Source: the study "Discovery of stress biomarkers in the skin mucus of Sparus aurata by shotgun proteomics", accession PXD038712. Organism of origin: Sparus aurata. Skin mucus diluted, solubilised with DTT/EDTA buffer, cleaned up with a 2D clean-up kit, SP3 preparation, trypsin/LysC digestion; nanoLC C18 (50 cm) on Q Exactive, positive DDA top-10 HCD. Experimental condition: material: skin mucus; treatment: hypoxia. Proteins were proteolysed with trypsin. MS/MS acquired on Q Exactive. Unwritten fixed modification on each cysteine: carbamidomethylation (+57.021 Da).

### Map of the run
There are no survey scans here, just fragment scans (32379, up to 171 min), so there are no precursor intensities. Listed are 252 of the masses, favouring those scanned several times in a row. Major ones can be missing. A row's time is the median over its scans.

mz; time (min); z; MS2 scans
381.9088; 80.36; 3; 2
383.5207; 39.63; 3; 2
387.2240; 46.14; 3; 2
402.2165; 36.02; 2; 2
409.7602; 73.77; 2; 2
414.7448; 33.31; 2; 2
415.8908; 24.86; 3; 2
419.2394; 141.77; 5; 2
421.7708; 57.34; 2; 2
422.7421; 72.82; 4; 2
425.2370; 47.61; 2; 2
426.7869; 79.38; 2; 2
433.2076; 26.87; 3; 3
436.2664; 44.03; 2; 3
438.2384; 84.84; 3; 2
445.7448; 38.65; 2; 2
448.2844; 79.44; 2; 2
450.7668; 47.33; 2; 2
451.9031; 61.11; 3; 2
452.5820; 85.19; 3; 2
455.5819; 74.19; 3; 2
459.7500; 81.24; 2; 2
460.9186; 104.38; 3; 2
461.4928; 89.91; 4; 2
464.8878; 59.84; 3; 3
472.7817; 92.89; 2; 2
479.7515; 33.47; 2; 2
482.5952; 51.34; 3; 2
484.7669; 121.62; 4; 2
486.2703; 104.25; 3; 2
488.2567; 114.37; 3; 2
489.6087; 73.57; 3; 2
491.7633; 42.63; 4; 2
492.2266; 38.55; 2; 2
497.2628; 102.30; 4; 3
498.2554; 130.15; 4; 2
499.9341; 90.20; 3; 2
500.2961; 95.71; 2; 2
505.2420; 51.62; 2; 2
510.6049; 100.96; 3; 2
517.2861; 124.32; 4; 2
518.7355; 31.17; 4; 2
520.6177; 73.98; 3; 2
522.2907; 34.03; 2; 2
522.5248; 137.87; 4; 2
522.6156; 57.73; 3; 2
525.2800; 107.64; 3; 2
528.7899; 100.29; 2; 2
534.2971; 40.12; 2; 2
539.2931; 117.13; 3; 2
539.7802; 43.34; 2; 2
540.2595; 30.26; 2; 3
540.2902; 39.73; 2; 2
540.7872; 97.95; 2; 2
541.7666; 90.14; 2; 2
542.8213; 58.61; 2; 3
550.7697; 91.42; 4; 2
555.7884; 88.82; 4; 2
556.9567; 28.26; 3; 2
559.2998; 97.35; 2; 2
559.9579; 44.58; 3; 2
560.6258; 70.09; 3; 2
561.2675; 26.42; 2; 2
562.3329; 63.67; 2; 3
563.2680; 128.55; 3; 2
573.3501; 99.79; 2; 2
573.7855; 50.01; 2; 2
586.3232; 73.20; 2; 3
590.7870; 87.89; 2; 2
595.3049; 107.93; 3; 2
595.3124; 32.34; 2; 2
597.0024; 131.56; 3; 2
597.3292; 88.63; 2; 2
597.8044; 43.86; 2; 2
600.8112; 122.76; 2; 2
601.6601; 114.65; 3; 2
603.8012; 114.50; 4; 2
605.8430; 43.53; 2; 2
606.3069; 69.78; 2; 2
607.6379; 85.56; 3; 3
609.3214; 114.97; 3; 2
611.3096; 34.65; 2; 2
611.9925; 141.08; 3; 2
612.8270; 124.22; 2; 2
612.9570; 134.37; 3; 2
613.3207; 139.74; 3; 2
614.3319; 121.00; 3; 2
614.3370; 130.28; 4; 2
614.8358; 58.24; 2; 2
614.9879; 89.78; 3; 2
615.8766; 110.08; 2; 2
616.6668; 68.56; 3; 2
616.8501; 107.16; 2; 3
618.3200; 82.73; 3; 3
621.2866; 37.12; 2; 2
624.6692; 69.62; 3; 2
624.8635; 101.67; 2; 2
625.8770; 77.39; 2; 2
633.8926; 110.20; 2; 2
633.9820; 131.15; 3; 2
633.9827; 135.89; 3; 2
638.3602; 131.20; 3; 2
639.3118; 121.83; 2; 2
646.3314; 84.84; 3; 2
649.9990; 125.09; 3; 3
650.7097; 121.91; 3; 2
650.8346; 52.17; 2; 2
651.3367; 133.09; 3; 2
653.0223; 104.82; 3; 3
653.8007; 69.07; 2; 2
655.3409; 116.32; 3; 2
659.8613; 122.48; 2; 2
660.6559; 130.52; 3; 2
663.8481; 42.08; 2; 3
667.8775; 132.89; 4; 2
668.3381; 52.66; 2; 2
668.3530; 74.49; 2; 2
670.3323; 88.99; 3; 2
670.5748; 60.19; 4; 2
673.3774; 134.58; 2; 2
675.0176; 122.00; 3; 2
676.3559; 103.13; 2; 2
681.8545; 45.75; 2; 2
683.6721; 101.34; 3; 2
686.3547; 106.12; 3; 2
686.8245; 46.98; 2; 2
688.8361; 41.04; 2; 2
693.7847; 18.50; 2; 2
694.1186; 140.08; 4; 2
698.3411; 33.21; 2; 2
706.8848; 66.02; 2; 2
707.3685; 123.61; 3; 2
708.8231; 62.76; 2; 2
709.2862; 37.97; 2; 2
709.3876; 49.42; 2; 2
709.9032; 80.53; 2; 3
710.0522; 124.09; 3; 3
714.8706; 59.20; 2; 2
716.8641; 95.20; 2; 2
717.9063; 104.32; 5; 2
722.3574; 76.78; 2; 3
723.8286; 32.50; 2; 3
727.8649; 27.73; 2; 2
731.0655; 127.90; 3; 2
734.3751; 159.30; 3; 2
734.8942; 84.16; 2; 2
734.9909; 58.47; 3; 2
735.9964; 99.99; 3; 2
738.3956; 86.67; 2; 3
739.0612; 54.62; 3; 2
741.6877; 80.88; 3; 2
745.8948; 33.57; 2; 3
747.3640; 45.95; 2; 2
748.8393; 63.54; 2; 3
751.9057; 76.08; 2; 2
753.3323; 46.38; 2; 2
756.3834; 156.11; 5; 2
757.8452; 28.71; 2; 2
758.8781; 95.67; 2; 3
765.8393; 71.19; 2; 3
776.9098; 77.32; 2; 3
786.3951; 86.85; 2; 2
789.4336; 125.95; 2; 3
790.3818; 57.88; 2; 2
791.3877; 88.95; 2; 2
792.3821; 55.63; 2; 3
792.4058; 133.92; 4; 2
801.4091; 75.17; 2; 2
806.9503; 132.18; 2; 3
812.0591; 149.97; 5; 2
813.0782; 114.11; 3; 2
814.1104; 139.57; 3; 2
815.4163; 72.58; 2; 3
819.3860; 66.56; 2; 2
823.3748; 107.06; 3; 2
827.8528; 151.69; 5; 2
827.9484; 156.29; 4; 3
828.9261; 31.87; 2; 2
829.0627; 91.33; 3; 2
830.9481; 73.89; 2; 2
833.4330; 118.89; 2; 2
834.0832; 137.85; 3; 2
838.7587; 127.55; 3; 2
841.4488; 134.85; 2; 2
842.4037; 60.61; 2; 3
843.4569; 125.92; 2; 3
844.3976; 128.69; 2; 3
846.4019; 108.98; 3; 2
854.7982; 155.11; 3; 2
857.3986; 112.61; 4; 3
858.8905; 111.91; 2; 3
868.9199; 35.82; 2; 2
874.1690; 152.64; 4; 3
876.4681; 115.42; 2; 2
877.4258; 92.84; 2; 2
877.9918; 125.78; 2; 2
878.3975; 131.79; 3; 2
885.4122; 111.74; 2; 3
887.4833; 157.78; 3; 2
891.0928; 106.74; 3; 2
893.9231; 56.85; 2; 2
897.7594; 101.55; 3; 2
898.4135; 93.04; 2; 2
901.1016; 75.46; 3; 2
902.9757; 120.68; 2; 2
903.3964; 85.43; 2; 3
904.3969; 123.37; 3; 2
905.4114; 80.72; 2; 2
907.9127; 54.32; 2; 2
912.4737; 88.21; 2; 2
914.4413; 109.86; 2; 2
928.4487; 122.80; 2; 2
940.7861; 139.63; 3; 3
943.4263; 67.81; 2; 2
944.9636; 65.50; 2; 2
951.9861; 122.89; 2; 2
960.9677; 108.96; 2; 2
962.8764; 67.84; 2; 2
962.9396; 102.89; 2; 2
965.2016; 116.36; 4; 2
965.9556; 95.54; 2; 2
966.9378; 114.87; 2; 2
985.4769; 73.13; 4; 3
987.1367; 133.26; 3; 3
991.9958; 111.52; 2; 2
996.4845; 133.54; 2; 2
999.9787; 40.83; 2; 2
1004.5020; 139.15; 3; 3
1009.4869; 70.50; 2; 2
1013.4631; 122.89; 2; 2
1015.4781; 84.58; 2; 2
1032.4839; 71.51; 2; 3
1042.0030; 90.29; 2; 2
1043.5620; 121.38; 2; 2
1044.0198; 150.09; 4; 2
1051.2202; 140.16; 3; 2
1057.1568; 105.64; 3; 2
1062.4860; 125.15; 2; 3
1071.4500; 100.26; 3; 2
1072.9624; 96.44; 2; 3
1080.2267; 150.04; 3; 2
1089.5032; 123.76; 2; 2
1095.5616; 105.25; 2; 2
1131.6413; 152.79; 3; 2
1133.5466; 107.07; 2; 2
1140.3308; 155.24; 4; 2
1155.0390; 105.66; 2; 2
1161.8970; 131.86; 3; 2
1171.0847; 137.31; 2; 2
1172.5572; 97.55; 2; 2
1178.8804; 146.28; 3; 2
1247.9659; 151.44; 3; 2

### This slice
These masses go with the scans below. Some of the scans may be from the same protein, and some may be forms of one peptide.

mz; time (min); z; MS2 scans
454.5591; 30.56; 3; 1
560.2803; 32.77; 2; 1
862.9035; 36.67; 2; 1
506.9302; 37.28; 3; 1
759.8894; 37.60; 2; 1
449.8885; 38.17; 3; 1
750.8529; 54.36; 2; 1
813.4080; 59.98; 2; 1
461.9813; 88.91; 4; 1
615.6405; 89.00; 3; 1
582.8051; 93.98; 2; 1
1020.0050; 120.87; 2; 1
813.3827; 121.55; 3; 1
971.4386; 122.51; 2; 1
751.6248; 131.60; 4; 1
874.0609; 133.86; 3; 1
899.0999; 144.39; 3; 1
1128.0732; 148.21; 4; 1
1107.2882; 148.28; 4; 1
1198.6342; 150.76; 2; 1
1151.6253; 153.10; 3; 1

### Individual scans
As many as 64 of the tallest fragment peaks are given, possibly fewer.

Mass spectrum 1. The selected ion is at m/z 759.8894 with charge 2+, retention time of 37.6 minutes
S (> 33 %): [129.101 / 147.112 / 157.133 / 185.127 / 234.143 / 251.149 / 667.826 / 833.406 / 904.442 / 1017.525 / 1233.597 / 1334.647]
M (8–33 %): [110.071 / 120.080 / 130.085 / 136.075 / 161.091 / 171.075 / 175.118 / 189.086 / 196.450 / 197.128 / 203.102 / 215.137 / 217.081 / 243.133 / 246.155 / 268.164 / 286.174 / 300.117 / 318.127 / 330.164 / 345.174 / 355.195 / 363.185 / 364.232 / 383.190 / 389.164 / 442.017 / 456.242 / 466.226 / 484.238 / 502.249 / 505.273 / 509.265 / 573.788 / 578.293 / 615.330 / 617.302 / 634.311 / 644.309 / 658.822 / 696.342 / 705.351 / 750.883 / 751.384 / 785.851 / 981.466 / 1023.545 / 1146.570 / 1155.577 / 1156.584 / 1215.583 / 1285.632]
Possible sequences:
#1 ALTSELAQARDESK: 0.99
From: Ezrin b (EZR, A0A671VIE1)
Peak identities: 129.101 [y1-H2O], 130.085 [y1-NH3], 147.112 [y1], 157.133 [a2], 161.091 [internal TS-CO], 171.075 [internal TS-H2O], 185.127 [b2], 189.086 [internal TS], 197.128 [internal LT-H2O], 215.137 [internal LT], 217.081 [internal SE], 234.143 [y2], 243.133 [internal EL], 268.164 [b3-H2O], 286.174 [b3], 300.117 [internal TSE-H2O], 318.127 [internal TSE], 330.164 [internal SEL], 345.174 [y3-H2O], 355.195 [b4-H2O], 363.185 [y3], 484.238 [b5-H2O], 502.249 [b5], 509.265 [y9^2+], 573.788 [y10^2+], 615.330 [b6], 617.302 [y11^2+], 634.311 [y5], 658.822 [y12-H2O^2+], 667.826 [y12^2+], 705.351 [y6], 750.883 [precursor-H2O^2+], 751.384 [precursor-H2O^2+ M+1], 833.406 [y7], 904.442 [y8], 1017.525 [y9], 1023.545 [b10-H2O], 1146.570 [y10], 1156.584 [b11], 1215.583 [y11-H2O], 1233.597 [y11], 1285.632 [b12], 1334.647 [y12]

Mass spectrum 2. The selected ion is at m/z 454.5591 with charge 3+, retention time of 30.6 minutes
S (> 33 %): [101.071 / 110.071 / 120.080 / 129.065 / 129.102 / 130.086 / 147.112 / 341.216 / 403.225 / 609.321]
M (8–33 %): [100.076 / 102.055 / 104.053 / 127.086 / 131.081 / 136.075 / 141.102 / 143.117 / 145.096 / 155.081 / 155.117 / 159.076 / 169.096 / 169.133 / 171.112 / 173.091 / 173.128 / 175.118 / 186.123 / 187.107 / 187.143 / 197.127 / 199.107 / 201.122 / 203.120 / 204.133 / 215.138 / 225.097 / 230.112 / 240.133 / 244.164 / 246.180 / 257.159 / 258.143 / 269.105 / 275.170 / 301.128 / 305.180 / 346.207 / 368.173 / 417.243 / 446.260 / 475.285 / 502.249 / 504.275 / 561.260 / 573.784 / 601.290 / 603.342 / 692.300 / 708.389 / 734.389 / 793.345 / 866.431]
Possible sequences:
#1 GAVMHSFQSAAQK: 0.99
From: Methionine--tRNA ligase, cytoplasmic (MARS1, A0A671Y775)
Peak identities: 101.071 [a2], 104.053 [M immonium], 110.071 [H immonium], 120.080 [F immonium], 129.065 [b2], 129.102 [y1-H2O], 130.086 [y1-NH3], 147.112 [y1], 230.112 [internal SAA], 257.159 [y2-H2O], 258.143 [y2-NH3], 275.170 [y2], 346.207 [y3], 368.173 [internal VMH], 417.243 [y4], 502.249 [y9^2+], 504.275 [y5], 866.431 [y8]

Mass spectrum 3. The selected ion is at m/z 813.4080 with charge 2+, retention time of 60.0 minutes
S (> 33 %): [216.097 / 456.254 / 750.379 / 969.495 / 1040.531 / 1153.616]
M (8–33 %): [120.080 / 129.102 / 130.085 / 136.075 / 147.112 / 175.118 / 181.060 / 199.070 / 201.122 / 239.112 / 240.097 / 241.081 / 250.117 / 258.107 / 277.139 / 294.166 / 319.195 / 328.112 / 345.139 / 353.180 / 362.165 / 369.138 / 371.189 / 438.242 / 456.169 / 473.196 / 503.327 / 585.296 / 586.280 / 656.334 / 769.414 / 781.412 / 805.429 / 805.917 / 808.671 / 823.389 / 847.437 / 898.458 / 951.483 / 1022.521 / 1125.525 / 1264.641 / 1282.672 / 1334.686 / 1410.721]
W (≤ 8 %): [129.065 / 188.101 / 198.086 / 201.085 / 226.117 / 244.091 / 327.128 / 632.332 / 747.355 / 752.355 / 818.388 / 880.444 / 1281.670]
Possible sequences:
#1 SQEQLAAELAEHTAK: 0.99
From: Ezrin b (EZR, A0A671VIE1)
Peak identities: 129.102 [y1-H2O], 130.085 [y1-NH3], 147.112 [y1], 188.101 [a2], 198.086 [b2-H2O], 199.070 [b2-NH3], 201.085 [internal AE], 201.122 [y2-NH3], 216.097 [b2], 239.112 [internal HT], 240.097 [internal QE-H2O], 258.107 [internal QE], 319.195 [y3], 327.128 [b3-H2O], 328.112 [b3-NH3], 345.139 [b3], 353.180 [internal EQL-H2O], 371.189 [internal EQL], 438.242 [y4-H2O], 456.169 [b4-NH3], 456.254 [y4], 473.196 [b4], 585.296 [y5], 586.280 [b5], 632.332 [y12-H2O^2+], 656.334 [y6], 769.414 [y7], 880.444 [y8-H2O], 898.458 [y8], 951.483 [y9-H2O], 969.495 [y9], 1022.521 [y10-H2O], 1040.531 [y10], 1153.616 [y11], 1264.641 [y12-NH3], 1281.670 [y12], 1282.672 [y12 M+1], 1410.721 [y13]

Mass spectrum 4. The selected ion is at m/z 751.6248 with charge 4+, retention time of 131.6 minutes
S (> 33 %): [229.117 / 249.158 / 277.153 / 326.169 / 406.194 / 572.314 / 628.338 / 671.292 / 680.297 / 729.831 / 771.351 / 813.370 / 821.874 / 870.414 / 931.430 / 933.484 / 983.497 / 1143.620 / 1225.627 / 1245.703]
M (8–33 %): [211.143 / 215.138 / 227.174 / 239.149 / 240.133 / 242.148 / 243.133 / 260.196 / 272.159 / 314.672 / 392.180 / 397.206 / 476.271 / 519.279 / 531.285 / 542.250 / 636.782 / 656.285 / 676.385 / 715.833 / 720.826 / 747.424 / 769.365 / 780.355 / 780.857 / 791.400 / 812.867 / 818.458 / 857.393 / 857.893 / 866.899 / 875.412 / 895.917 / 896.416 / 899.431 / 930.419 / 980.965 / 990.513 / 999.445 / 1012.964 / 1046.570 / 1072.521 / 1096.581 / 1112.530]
Possible sequences:
#1 MMSAHRGEVLCSVTTAQPLDAASLSELK picked at isotope +1: 0.99
From: ATP synthase peripheral stalk subunit OSCP, mitochondrial (ATP5O, A0A0F6MX75)
Peak identities: 260.196 [y2], 272.159 [internal ASL], 326.169 [internal PLD], 397.206 [internal PLDA], 476.271 [y4], 572.314 [y11^2+], 636.782 [b11^2+], 671.292 [b12-H2O^2+], 676.385 [y6], 680.297 [b12^2+], 720.826 [b13-H2O^2+], 729.831 [b13^2+], 747.424 [y7], 780.355 [b14^2+], 780.857 [b14^2+ M+1], 818.458 [y8], 821.874 [b15-H2O^2+], 857.393 [b16-H2O^2+], 857.893 [b16-NH3^2+], 930.419 [b17^2+], 933.484 [y9], 999.445 [b9], 1046.570 [y10], 1112.530 [b10], 1143.620 [y11]

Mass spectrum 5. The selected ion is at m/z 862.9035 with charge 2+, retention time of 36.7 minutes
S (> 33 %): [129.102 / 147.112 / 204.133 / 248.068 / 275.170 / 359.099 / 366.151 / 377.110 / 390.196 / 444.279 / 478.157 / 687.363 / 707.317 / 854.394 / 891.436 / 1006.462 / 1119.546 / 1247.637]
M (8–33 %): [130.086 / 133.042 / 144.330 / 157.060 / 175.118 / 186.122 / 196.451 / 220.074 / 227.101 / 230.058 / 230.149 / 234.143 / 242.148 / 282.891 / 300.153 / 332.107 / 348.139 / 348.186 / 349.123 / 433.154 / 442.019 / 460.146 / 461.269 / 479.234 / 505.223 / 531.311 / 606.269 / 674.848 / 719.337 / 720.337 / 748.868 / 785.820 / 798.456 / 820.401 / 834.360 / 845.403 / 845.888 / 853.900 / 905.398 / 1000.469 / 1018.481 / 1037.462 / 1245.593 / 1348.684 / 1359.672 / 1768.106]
Possible sequences:
#1 CSETKLDAITTDDAGK: 0.99
From: Hemopexin (hpxb, A0A671UBA2)
Peak identities: 129.102 [y1-H2O], 130.086 [y1-NH3], 133.042 [a1], 147.112 [y1], 186.122 [y2-H2O], 204.133 [y2], 220.074 [a2], 230.058 [b2-H2O], 230.149 [internal TK], 248.068 [b2], 275.170 [y3], 300.153 [internal LDA], 332.107 [internal TDD], 359.099 [b3-H2O], 377.110 [b3], 390.196 [y4], 433.154 [internal TTDD], 460.146 [b4-H2O], 478.157 [b4], 505.223 [y5], 606.269 [y6], 674.848 [y13^2+], 707.317 [y7], 719.337 [b6], 820.401 [y8], 834.360 [b7], 853.900 [precursor-H2O^2+], 854.394 [precursor-H2O^2+ M+1], 891.436 [y9], 905.398 [b8], 1000.469 [b9-H2O], 1006.462 [y10], 1018.481 [b9], 1247.637 [y12], 1348.684 [y13]

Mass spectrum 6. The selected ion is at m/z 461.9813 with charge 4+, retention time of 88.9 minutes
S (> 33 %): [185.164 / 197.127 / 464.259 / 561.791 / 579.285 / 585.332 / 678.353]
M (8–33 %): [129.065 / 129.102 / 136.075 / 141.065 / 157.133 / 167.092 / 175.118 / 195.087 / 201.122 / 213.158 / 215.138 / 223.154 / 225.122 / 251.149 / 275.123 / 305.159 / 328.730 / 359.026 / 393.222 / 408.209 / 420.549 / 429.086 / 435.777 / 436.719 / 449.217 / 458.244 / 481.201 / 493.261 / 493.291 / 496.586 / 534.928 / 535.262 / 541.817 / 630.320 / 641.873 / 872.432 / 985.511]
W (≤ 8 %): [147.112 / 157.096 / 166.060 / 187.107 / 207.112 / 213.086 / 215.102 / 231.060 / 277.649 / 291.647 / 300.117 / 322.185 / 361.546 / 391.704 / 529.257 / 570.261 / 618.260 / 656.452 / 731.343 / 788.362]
Possible sequences:
#1 ELDDIHHIGHVDAAFR: 0.99
From: Hemopexin (hpxb, A0A671UBA2)
Peak identities: 175.118 [y1], 215.138 [a2], 225.122 [b2-H2O], 305.159 [y2-NH3], 322.185 [y2], 393.222 [y3], 408.209 [y7^2+], 420.549 [y11^3+], 436.719 [y8^2+], 458.244 [y12^3+], 464.259 [y4], 481.201 [internal DDIH], 493.261 [y9^2+], 496.586 [y13^3+], 534.928 [y14^3+], 535.262 [y14^3+ M+1], 561.791 [y10^2+], 579.285 [y5], 630.320 [y11^2+], 678.353 [y6], 872.432 [y8], 985.511 [y9]

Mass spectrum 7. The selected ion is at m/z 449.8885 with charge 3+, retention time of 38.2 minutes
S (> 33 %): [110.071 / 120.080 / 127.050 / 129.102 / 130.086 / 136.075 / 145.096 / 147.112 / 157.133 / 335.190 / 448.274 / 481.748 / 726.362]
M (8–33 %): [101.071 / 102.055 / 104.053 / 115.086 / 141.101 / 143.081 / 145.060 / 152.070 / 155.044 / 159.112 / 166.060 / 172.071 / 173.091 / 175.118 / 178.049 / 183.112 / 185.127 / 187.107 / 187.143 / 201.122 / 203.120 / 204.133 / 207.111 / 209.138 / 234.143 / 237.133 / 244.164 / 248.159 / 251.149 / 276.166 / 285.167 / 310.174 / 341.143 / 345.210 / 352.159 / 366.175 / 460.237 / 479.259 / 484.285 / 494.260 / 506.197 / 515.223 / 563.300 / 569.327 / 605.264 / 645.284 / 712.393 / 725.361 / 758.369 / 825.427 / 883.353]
Possible sequences:
#1 GNDVHVYDISTK: 0.99
From: Hemopexin (hpxb, A0A671UBA2)
Peak identities: 110.071 [H immonium], 129.102 [y1-H2O], 130.086 [y1-NH3], 136.075 [Y immonium], 147.112 [y1], 155.044 [b2-NH3], 172.071 [b2], 248.159 [y2], 335.190 [y3], 352.159 [internal DVH], 448.274 [y4], 481.748 [y8^2+], 506.197 [b5-NH3], 515.223 [internal HVYD], 563.300 [y5], 605.264 [b6-NH3], 726.362 [y6], 825.427 [y7], 883.353 [b8-NH3]

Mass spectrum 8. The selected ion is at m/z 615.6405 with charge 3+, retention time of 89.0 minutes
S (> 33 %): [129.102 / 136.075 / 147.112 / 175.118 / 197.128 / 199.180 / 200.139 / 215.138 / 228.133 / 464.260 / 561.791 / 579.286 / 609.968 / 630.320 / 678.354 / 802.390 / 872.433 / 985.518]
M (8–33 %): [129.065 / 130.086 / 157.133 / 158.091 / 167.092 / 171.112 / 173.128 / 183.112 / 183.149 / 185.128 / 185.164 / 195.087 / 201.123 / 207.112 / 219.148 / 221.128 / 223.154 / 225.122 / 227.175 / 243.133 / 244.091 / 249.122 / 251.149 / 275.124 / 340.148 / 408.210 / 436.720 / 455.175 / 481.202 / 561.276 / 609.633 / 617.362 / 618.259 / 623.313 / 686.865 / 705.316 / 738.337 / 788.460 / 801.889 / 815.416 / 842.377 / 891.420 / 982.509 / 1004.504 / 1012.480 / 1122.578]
The same neutral mass as scan 6, at another charge and at about the same time. The peaks in common include that scan's y5, y6, y7^2+, y8, y8^2+, y9, y10^2+ and y11^2+.
Possible sequences:
#1 ELDDIHHIGHVDAAFR: 0.99
From: Hemopexin (hpxb, A0A671UBA2)
Peak identities: 158.091 [y1-NH3], 167.092 [internal GH-CO], 171.112 [internal IG], 175.118 [y1], 195.087 [internal GH], 215.138 [a2], 223.154 [internal IH-CO], 225.122 [b2-H2O], 243.133 [b2], 251.149 [internal IH], 275.124 [internal HH], 340.148 [b3-H2O], 408.210 [y7^2+], 436.720 [y8^2+], 455.175 [b4-H2O], 464.260 [y4], 481.202 [internal DDIH], 561.276 [y5-H2O], 561.791 [y10^2+], 579.286 [y5], 609.633 [precursor-H2O^3+], 609.968 [precursor-NH3^3+], 630.320 [y11^2+], 678.354 [y6], 686.865 [y12^2+], 705.316 [b6-H2O], 801.889 [y14^2+], 802.390 [y14^2+ M+1], 815.416 [y7], 842.377 [b7-H2O], 872.433 [y8], 985.518 [y9], 1012.480 [b9-H2O], 1122.578 [y10]

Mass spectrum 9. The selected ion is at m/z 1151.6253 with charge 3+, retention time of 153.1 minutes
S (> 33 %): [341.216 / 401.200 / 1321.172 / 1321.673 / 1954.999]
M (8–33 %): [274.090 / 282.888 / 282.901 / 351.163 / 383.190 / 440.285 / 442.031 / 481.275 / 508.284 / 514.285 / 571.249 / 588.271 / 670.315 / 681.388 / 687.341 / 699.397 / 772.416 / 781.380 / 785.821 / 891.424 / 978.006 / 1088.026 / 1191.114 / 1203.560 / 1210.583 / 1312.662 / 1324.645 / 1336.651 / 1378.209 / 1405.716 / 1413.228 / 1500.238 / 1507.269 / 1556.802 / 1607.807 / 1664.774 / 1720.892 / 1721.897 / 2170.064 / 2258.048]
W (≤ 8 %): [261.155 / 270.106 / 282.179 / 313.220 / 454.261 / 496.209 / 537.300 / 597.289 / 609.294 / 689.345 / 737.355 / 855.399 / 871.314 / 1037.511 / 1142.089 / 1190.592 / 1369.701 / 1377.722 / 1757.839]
Possible sequences:
#1 NLLVTSALPYVNNVPHLGNIIGCVLSADVFSR: 0.90
From: Methionine--tRNA ligase, cytoplasmic (MARS1, A0A671Y775)
Peak identities: 282.179 [internal ALP], 313.220 [a3], 341.216 [b3], 440.285 [b4], 508.284 [y4], 588.271 [internal PYVNN], 681.388 [b7-H2O], 687.341 [internal PYVNNV], 699.397 [b7], 781.380 [y7], 978.006 [y18^2+], 1191.114 [y22^2+], 1210.583 [y11], 1312.662 [y24-NH3^2+], 1321.172 [y24^2+], 1321.673 [y24^2+ M+1], 1377.722 [y25^2+], 1413.228 [y26^2+], 1507.269 [y28^2+], 1556.802 [y29^2+], 1607.807 [y15], 1720.892 [y16], 1721.897 [y16 M+1], 1954.999 [y18]

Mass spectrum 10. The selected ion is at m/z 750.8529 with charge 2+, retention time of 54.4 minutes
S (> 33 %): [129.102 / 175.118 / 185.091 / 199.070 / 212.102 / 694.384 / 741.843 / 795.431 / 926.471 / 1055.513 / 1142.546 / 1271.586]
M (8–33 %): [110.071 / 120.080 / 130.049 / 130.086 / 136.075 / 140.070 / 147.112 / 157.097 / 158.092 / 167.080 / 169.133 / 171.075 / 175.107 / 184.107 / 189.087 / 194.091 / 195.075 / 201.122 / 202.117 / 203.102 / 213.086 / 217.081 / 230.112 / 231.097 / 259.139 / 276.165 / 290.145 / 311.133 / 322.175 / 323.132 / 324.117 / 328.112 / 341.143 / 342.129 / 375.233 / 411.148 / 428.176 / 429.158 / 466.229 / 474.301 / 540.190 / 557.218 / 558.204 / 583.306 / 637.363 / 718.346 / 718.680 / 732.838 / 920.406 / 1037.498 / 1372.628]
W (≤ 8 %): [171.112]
Possible sequences:
#1 QTESEMTGYVVTR: 0.99
From: mitogen-activated protein kinase (zgc:171775, A0A671U8S3)
Peak identities: 136.075 [Y immonium], 158.092 [y1-NH3], 175.118 [y1], 189.087 [internal ES-CO], 199.070 [internal ES-H2O], 201.122 [internal VT], 202.117 [a2], 203.102 [internal TE-CO], 212.102 [b2-H2O], 213.086 [b2-NH3], 217.081 [internal ES], 230.112 [b2], 231.097 [internal TE], 259.139 [y2-NH3], 276.165 [y2], 341.143 [b3-H2O], 342.129 [b3-NH3], 375.233 [y3], 428.176 [b4-H2O], 429.158 [b4-NH3], 474.301 [y4], 557.218 [b5-H2O], 558.204 [b5-NH3], 637.363 [y5], 694.384 [y6], 741.843 [precursor-H2O^2+], 795.431 [y7], 926.471 [y8], 1037.498 [y9-H2O], 1055.513 [y9], 1142.546 [y10], 1271.586 [y11], 1372.628 [y12]

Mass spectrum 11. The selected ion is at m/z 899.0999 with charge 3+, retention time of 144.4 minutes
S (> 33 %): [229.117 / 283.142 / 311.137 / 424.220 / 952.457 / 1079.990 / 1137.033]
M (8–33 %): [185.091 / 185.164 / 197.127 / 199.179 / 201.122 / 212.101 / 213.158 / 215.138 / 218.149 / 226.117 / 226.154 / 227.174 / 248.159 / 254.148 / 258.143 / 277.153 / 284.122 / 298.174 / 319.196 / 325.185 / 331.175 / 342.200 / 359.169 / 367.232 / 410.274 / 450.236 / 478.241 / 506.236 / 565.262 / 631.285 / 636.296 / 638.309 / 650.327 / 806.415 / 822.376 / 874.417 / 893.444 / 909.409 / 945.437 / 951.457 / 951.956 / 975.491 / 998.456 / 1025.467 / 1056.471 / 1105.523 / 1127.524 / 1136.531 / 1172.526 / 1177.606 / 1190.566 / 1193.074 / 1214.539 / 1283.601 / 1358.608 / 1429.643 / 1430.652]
Possible sequences:
#1 FYLLYVRPEGQDSAFSWADMATK: 0.99
From: Methionine--tRNA ligase, cytoplasmic (MARS1, A0A671Y775)
Peak identities: 199.179 [internal LL-CO], 227.174 [internal LL], 248.159 [y2], 277.153 [internal YL], 283.142 [a2], 284.122 [internal PEG], 311.137 [b2], 319.196 [y3], 424.220 [b3], 450.236 [y4], 565.262 [y5], 636.296 [y6], 822.376 [y7], 909.409 [y8], 998.456 [y18^2+], 1056.471 [y9], 1079.990 [y19^2+], 1136.531 [y20^2+], 1137.033 [y20^2+ M+1], 1193.074 [y21^2+], 1214.539 [y11]

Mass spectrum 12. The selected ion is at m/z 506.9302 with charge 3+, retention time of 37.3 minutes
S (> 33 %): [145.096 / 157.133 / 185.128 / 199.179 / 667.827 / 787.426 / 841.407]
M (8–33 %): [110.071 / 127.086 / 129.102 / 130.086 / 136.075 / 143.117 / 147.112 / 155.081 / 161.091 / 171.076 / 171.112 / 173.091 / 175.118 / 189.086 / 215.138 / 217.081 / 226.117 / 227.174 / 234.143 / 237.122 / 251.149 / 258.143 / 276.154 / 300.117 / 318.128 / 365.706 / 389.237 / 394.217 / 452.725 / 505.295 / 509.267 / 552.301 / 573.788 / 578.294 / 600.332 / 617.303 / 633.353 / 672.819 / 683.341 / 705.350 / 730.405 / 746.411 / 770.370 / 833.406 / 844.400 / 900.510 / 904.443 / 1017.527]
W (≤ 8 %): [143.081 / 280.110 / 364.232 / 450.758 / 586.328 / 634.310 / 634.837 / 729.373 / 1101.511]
Same neutral mass as scan 1, at another charge and at about the same time. The peaks in common include that scan's y6, y7, y8, y9, y9^2+, y10^2+, y11^2+ and y12^2+.
Possible sequences:
#1 ALTSELAQARDESK: 0.99
From: Ezrin b (EZR, A0A671VIE1)
Peak identities: 129.102 [y1-H2O], 130.086 [y1-NH3], 147.112 [y1], 157.133 [a2], 173.091 [y3-H2O^2+], 185.128 [b2], 234.143 [y2], 300.117 [internal TSE-H2O], 318.128 [internal TSE], 452.725 [y8^2+], 509.267 [y9^2+], 573.788 [y10^2+], 617.303 [y11^2+], 634.310 [y5], 667.827 [y12^2+], 705.350 [y6], 833.406 [y7], 904.443 [y8], 1017.527 [y9]
Probably mixed in: LLGPQGSTIK, 2+, precursor 507.30. Ions: 227.174 [b2], 505.295 [y5], 633.353 [y6], 730.405 [y7], 787.426 [y8], 900.510 [y9]

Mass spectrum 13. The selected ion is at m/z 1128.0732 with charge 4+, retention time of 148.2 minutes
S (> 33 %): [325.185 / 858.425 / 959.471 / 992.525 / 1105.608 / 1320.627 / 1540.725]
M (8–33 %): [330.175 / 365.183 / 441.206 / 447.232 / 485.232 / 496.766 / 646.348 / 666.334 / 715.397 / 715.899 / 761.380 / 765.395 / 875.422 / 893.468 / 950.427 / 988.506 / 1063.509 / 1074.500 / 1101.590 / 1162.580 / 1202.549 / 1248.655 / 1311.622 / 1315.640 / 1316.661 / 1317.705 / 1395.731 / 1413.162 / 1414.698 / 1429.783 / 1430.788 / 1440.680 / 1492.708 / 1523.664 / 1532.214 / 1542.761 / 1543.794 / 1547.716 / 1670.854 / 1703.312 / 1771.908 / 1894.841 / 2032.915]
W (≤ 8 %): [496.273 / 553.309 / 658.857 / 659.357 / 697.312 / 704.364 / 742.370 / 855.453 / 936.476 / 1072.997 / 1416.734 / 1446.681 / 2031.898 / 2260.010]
Possible sequences:
#1 FGPGGHLVQVLPNLPSAGQPALVDIHSMETMLQDTPDQTELR: 0.90
Peak identities: 325.185 [internal LPN], 441.206 [internal PSAGQ], 447.232 [b9^2+], 496.273 [internal PALVD], 496.766 [b10^2+], 553.309 [b11^2+], 646.348 [y5], 658.857 [b13^2+], 659.357 [b13^2+ M+1], 666.334 [b7], 715.397 [b14^2+], 715.899 [b14^2+ M+1], 761.380 [y6], 765.395 [b8], 858.425 [y7], 959.471 [y8], 992.525 [b10], 1072.997 [y18^2+], 1074.500 [y9], 1105.608 [b11], 1202.549 [y10], 1311.622 [y23-H2O^2+], 1315.640 [y11], 1320.627 [y23^2+], 1413.162 [y25^2+], 1429.783 [b14], 1430.788 [b14 M+1], 1446.681 [y12], 1532.214 [y28-NH3^2+], 1540.725 [y28^2+], 1547.716 [y13], 1894.841 [y16], 2031.898 [y17], 2032.915 [y17 M+1], 2260.010 [y19]
Probably mixed in: AVANETGAFFFLINGPEIMSK, 2+, precursor 1128.57. Ions: 365.183 [y3], 485.232 [b5], 704.364 [y6], 875.422 [y8], 988.506 [y9], 1101.590 [y10], 1248.655 [y11], 1395.731 [y12], 1670.854 [y15], 1771.908 [y16]

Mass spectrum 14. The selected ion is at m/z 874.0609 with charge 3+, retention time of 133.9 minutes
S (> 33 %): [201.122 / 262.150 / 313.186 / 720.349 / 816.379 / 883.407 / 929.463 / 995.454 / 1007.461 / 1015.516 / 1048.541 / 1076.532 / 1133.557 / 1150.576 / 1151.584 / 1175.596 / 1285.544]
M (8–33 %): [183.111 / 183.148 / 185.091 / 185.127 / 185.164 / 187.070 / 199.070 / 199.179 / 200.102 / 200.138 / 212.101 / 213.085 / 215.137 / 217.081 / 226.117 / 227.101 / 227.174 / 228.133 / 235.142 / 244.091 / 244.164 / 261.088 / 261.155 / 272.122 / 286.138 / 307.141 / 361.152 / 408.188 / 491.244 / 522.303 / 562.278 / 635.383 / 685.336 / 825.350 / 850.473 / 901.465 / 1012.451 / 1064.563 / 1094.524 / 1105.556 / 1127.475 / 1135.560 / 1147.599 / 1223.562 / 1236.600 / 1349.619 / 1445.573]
Possible sequences:
#1 LRDWNMLFVCGTDEYGTATENK: 0.99
From: Methionine--tRNA ligase, cytoplasmic (MARS1, A0A671Y775)
Peak identities: 261.155 [y2], 491.244 [y4], 562.278 [y5], 685.336 [b5], 720.349 [y7], 816.379 [b6], 883.407 [y8], 901.465 [a7], 929.463 [b7], 1012.451 [y9], 1076.532 [b8], 1127.475 [y10], 1147.599 [a9], 1175.596 [b9], 1285.544 [y12], 1445.573 [y13]

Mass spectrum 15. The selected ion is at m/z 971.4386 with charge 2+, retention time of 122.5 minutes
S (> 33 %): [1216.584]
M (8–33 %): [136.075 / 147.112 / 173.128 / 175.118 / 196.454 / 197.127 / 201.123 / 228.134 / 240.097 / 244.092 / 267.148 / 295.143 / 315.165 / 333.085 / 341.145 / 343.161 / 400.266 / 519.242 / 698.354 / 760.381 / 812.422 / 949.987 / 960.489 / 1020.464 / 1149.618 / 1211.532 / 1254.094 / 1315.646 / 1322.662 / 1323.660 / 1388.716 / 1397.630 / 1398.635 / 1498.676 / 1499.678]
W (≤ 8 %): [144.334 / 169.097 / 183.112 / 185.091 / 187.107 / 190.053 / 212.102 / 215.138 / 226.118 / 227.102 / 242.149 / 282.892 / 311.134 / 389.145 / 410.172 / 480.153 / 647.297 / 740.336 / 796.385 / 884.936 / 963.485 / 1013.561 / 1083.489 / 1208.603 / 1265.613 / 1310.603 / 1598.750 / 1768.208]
Possible sequences:
#1 FFDGCVPVMELQQEDK: 0.99
From: Methionine--tRNA ligase, cytoplasmic (MARS1, A0A671Y775)
Peak identities: 147.112 [y1], 267.148 [a2], 295.143 [b2], 333.085 [internal DGC], 410.172 [b3], 480.153 [internal FDGC], 519.242 [y4], 647.297 [y5], 698.354 [internal PVMELQ], 760.381 [y6], 1020.464 [y8], 1216.584 [y10], 1315.646 [y11]

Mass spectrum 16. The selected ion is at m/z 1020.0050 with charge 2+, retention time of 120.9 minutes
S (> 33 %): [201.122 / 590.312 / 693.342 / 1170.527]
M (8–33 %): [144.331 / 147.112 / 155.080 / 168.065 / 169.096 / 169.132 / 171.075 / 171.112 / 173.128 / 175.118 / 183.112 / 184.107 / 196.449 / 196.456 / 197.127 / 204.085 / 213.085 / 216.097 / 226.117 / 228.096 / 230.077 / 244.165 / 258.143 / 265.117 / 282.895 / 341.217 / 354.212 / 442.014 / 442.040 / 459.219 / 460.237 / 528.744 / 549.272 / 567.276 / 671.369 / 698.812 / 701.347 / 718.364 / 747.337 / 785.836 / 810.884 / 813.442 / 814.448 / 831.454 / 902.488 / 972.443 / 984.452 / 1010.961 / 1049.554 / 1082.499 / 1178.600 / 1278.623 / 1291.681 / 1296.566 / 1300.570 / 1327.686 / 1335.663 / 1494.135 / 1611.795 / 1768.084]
Possible sequences:
#1 VTTMDAELEFAIQPSTTGK: 0.99
From: Ezrin b (EZR, A0A671VIE1)
Peak identities: 147.112 [y1], 173.128 [a2], 183.112 [b2-H2O], 201.122 [b2], 590.312 [y6], 701.347 [y7-NH3], 718.364 [y7], 813.442 [y8-H2O], 831.454 [y8], 902.488 [y9], 1049.554 [y10], 1178.600 [y11], 1291.681 [y12]

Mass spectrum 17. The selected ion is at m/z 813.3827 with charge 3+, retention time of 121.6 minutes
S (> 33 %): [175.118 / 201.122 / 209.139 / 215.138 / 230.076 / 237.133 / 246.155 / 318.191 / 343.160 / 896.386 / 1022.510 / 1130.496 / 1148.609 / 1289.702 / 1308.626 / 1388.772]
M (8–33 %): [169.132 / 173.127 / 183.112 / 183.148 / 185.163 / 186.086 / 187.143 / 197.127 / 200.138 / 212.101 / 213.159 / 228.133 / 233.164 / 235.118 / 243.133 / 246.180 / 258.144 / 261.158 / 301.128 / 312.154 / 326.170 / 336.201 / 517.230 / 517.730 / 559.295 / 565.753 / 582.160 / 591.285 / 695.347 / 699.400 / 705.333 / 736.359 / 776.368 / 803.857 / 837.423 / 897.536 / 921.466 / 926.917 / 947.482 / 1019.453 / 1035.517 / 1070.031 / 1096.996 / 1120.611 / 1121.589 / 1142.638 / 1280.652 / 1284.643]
Possible sequences:
#1 FLADRFVEGICPHCTYPEAR: 0.90
From: Methionine--tRNA ligase, cytoplasmic (MARS1, A0A671Y775)
Peak identities: 175.118 [y1], 233.164 [a2], 246.155 [y2], 261.158 [b2], 517.230 [y8^2+], 565.753 [y9^2+], 736.359 [y6], 896.386 [y7], 1035.517 [b9], 1096.996 [b18^2+], 1120.611 [a10], 1130.496 [y9], 1148.609 [b10], 1308.626 [b11]

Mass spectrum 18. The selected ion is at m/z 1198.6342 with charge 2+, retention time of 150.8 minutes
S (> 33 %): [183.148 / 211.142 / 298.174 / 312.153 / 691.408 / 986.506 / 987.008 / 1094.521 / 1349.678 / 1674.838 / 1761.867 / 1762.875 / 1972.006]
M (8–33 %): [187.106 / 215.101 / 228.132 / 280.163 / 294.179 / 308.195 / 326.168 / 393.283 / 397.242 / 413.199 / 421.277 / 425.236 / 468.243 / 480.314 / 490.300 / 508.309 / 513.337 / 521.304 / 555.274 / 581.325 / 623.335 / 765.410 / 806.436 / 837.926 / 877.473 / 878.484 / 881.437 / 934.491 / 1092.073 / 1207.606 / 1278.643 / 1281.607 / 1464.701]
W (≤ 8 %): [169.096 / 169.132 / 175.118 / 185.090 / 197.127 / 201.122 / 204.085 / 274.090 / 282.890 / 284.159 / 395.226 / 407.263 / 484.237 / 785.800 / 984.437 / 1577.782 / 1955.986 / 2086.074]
Possible sequences:
#1 DVPLPISPIDAALCGADGINLFK: 0.99
From: Hemopexin (hpxb, A0A671UBA2)
Peak identities: 169.132 [internal VP-CO], 183.148 [internal PL-CO], 185.090 [internal SP], 187.106 [a2], 197.127 [internal VP], 201.122 [internal IS], 211.142 [internal PL], 215.101 [b2], 228.132 [internal IN], 280.163 [internal PIS-H2O], 284.159 [a3], 294.179 [y2], 298.174 [internal PIS], 308.195 [internal PLP], 312.153 [b3], 326.168 [internal PID], 395.226 [internal PISP], 397.242 [a4], 407.263 [y3], 413.199 [internal SPID], 421.277 [internal PLPI], 425.236 [b4], 468.243 [internal PIDAA], 508.309 [internal PLPIS], 521.304 [y4], 581.325 [internal PIDAAL], 623.335 [internal PISPID], 691.408 [y6], 806.436 [y7], 837.926 [y16^2+], 877.473 [y8], 881.437 [y17^2+], 934.491 [y9], 986.506 [y19^2+], 987.008 [y19^2+ M+1], 1094.521 [y10], 1207.606 [y11], 1278.643 [y12], 1349.678 [y13], 1464.701 [y14], 1577.782 [y15], 1674.838 [y16], 1761.867 [y17], 1762.875 [y17 M+1], 1972.006 [y19]

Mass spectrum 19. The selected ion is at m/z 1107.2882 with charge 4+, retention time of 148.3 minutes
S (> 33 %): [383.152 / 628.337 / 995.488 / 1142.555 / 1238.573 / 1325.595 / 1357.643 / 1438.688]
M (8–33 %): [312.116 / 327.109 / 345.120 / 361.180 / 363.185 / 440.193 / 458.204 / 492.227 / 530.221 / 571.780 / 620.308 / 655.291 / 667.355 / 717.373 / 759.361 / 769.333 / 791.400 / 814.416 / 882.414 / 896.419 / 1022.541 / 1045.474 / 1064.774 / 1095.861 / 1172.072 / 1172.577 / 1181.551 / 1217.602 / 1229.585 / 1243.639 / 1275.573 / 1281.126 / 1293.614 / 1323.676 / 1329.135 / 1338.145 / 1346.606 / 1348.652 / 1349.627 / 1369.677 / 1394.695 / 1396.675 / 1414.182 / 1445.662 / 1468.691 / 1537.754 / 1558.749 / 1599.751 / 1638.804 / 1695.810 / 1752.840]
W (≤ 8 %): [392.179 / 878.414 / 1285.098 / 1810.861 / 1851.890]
Possible sequences:
#1 DNVPFHSVVFPCSLLGAQDNYTLVGHLVATEYLNYEDTK: 0.99
From: Methionine--tRNA ligase, cytoplasmic (MARS1, A0A671Y775)
Peak identities: 312.116 [b3-NH3], 327.109 [internal PCS-H2O], 345.120 [internal PCS], 363.185 [y3], 458.204 [internal PCSL], 492.227 [y4], 571.780 [b10^2+], 620.308 [b11^2+], 655.291 [y5], 667.355 [internal PFHSVV], 769.333 [y6], 878.414 [b8-H2O], 882.414 [y7], 896.419 [b8], 995.488 [b9], 1045.474 [y8], 1142.555 [b10], 1172.072 [y20^2+], 1172.577 [y20^2+ M+1], 1229.585 [y21^2+], 1275.573 [y10], 1285.098 [y22-NH3^2+], 1293.614 [y22^2+], 1329.135 [y23^2+], 1346.606 [y11], 1357.643 [y24^2+], 1414.182 [y25^2+], 1445.662 [y12], 1558.749 [y13], 1599.751 [b14], 1695.810 [y14], 1752.840 [y15], 1851.890 [y16]

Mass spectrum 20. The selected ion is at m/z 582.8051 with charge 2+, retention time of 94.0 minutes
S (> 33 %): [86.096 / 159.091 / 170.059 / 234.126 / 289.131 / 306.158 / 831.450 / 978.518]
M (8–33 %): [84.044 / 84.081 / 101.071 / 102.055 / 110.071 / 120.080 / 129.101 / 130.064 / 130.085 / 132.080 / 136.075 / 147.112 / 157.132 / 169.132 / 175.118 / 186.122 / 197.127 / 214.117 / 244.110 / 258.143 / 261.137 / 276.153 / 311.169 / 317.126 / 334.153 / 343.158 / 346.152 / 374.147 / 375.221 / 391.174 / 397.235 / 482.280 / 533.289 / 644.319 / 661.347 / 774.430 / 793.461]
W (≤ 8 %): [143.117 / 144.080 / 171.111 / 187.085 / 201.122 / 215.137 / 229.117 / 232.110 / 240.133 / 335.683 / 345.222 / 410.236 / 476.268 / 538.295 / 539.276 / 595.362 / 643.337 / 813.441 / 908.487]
Possible sequences:
#1 WFGLQGTVEK: 0.99
From: Phosphatidylinositol transfer protein alpha isoform (PITPNA, A0A671Y4W1)
Peak identities: 84.044 [E-H2O immonium], 84.081 [K-NH3 immonium], 86.096 [L/I immonium], 101.071 [Q immonium], 102.055 [E immonium], 120.080 [F immonium], 129.101 [y1-H2O], 130.085 [y1-NH3], 143.117 [internal GL-CO], 147.112 [y1], 159.091 [W immonium], 171.111 [internal GL], 201.122 [internal TV], 229.117 [internal VE], 258.143 [y2-H2O], 276.153 [y2], 306.158 [a2], 334.153 [b2], 375.221 [y3], 391.174 [b3], 476.268 [y4], 533.289 [y5], 643.337 [y6-H2O], 644.319 [y6-NH3], 661.347 [y6], 774.430 [y7], 813.441 [y8-H2O], 831.450 [y8], 978.518 [y9]

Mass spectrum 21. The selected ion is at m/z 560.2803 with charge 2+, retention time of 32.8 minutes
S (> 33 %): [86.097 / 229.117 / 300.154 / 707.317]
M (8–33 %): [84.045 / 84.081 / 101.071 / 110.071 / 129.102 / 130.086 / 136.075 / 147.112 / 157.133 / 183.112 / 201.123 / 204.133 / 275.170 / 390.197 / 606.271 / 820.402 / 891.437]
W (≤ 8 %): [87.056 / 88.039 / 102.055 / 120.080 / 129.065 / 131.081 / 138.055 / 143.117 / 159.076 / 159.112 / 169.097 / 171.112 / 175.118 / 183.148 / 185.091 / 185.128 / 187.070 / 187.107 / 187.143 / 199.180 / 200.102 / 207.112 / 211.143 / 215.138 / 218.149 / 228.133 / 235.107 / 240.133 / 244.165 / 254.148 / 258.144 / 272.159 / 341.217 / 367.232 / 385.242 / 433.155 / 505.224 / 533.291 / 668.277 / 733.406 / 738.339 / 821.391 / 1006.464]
Against scan 5, the neutral mass is about 605.25 Da lighter. Recurring here: that scan's y3, y4, y5, y6, y7, y8, y9 and y10. Shifted by that mass: scan 5's b7 to 229.117 (b2 here), b8 to 300.154 (b3 here).
Possible sequences:
#1 LDAITTDDAGK: 0.99
From: Hemopexin (hpxb, A0A671UBA2)
Peak identities: 84.081 [K-NH3 immonium], 86.097 [L/I immonium], 88.039 [D immonium], 101.071 [internal AG-CO], 129.065 [internal AG], 129.102 [y1-H2O], 130.086 [y1-NH3], 147.112 [y1], 157.133 [internal AI-CO], 159.076 [internal DA-CO], 185.128 [internal AI], 187.070 [internal DA], 187.107 [y2-NH3], 187.143 [internal IT-CO], 201.123 [a2], 204.133 [y2], 215.138 [internal IT], 229.117 [b2], 258.144 [y3-NH3], 272.159 [a3], 275.170 [y3], 300.154 [b3], 390.197 [y4], 433.155 [internal TTDD], 505.224 [y5], 606.271 [y6], 707.317 [y7], 820.402 [y8], 891.437 [y9], 1006.464 [y10]

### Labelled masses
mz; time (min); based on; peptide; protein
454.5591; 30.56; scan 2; GAVMHSFQSAAQK; MARS1
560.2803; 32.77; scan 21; LDAITTDDAGK; hpxb
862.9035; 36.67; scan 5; CSETKLDAITTDDAGK; hpxb
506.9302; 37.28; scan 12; ALTSELAQARDESK; EZR
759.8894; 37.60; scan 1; ALTSELAQARDESK; EZR
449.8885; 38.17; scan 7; GNDVHVYDISTK; hpxb
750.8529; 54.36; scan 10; QTESEMTGYVVTR; mitogen-activated protein kinase (A0A671U8S3)
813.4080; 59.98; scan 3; SQEQLAAELAEHTAK; EZR
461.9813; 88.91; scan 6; ELDDIHHIGHVDAAFR; hpxb
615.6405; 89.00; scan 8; ELDDIHHIGHVDAAFR; hpxb
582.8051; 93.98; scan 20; WFGLQGTVEK; PITPNA
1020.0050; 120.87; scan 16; VTTMDAELEFAIQPSTTGK; EZR
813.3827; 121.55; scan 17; FLADRFVEGICPHCTYPEAR; MARS1
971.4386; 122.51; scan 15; FFDGCVPVMELQQEDK; MARS1
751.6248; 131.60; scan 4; MMSAHRGEVLCSVTTAQPLDAASLSELK picked at isotope +1; ATP5O
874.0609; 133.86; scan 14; LRDWNMLFVCGTDEYGTATENK; MARS1
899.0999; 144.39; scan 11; FYLLYVRPEGQDSAFSWADMATK; MARS1
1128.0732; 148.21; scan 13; FGPGGHLVQVLPNLPSAGQPALVDIHSMETMLQDTPDQTELR; -
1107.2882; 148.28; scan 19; DNVPFHSVVFPCSLLGAQDNYTLVGHLVATEYLNYEDTK; MARS1
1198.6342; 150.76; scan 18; DVPLPISPIDAALCGADGINLFK; hpxb
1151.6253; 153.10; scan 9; NLLVTSALPYVNNVPHLGNIIGCVLSADVFSR; MARS1

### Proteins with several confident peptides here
- Scans 1, 3, 12 and 16: 3 peptides of Ezrin b (EZR, A0A671VIE1). These scans cover residues 82-100, 486-500 and 605-618 of its 658 residues.
- Scans 2, 9, 11, 14, 15, 17 and 19: 7 peptides of Methionine--tRNA ligase, cytoplasmic (MARS1, A0A671Y775). These scans cover residues 173-185, 267-298, 302-323, 397-416, 557-595, 621-643 and 666-681 of its 931 residues.
- Scans 5, 6, 7, 8, 18 and 21: 5 peptides of Hemopexin (hpxb, A0A671UBA2). These scans cover residues 81-96, 165-176, 246-261 and 379-401 of its 435 residues.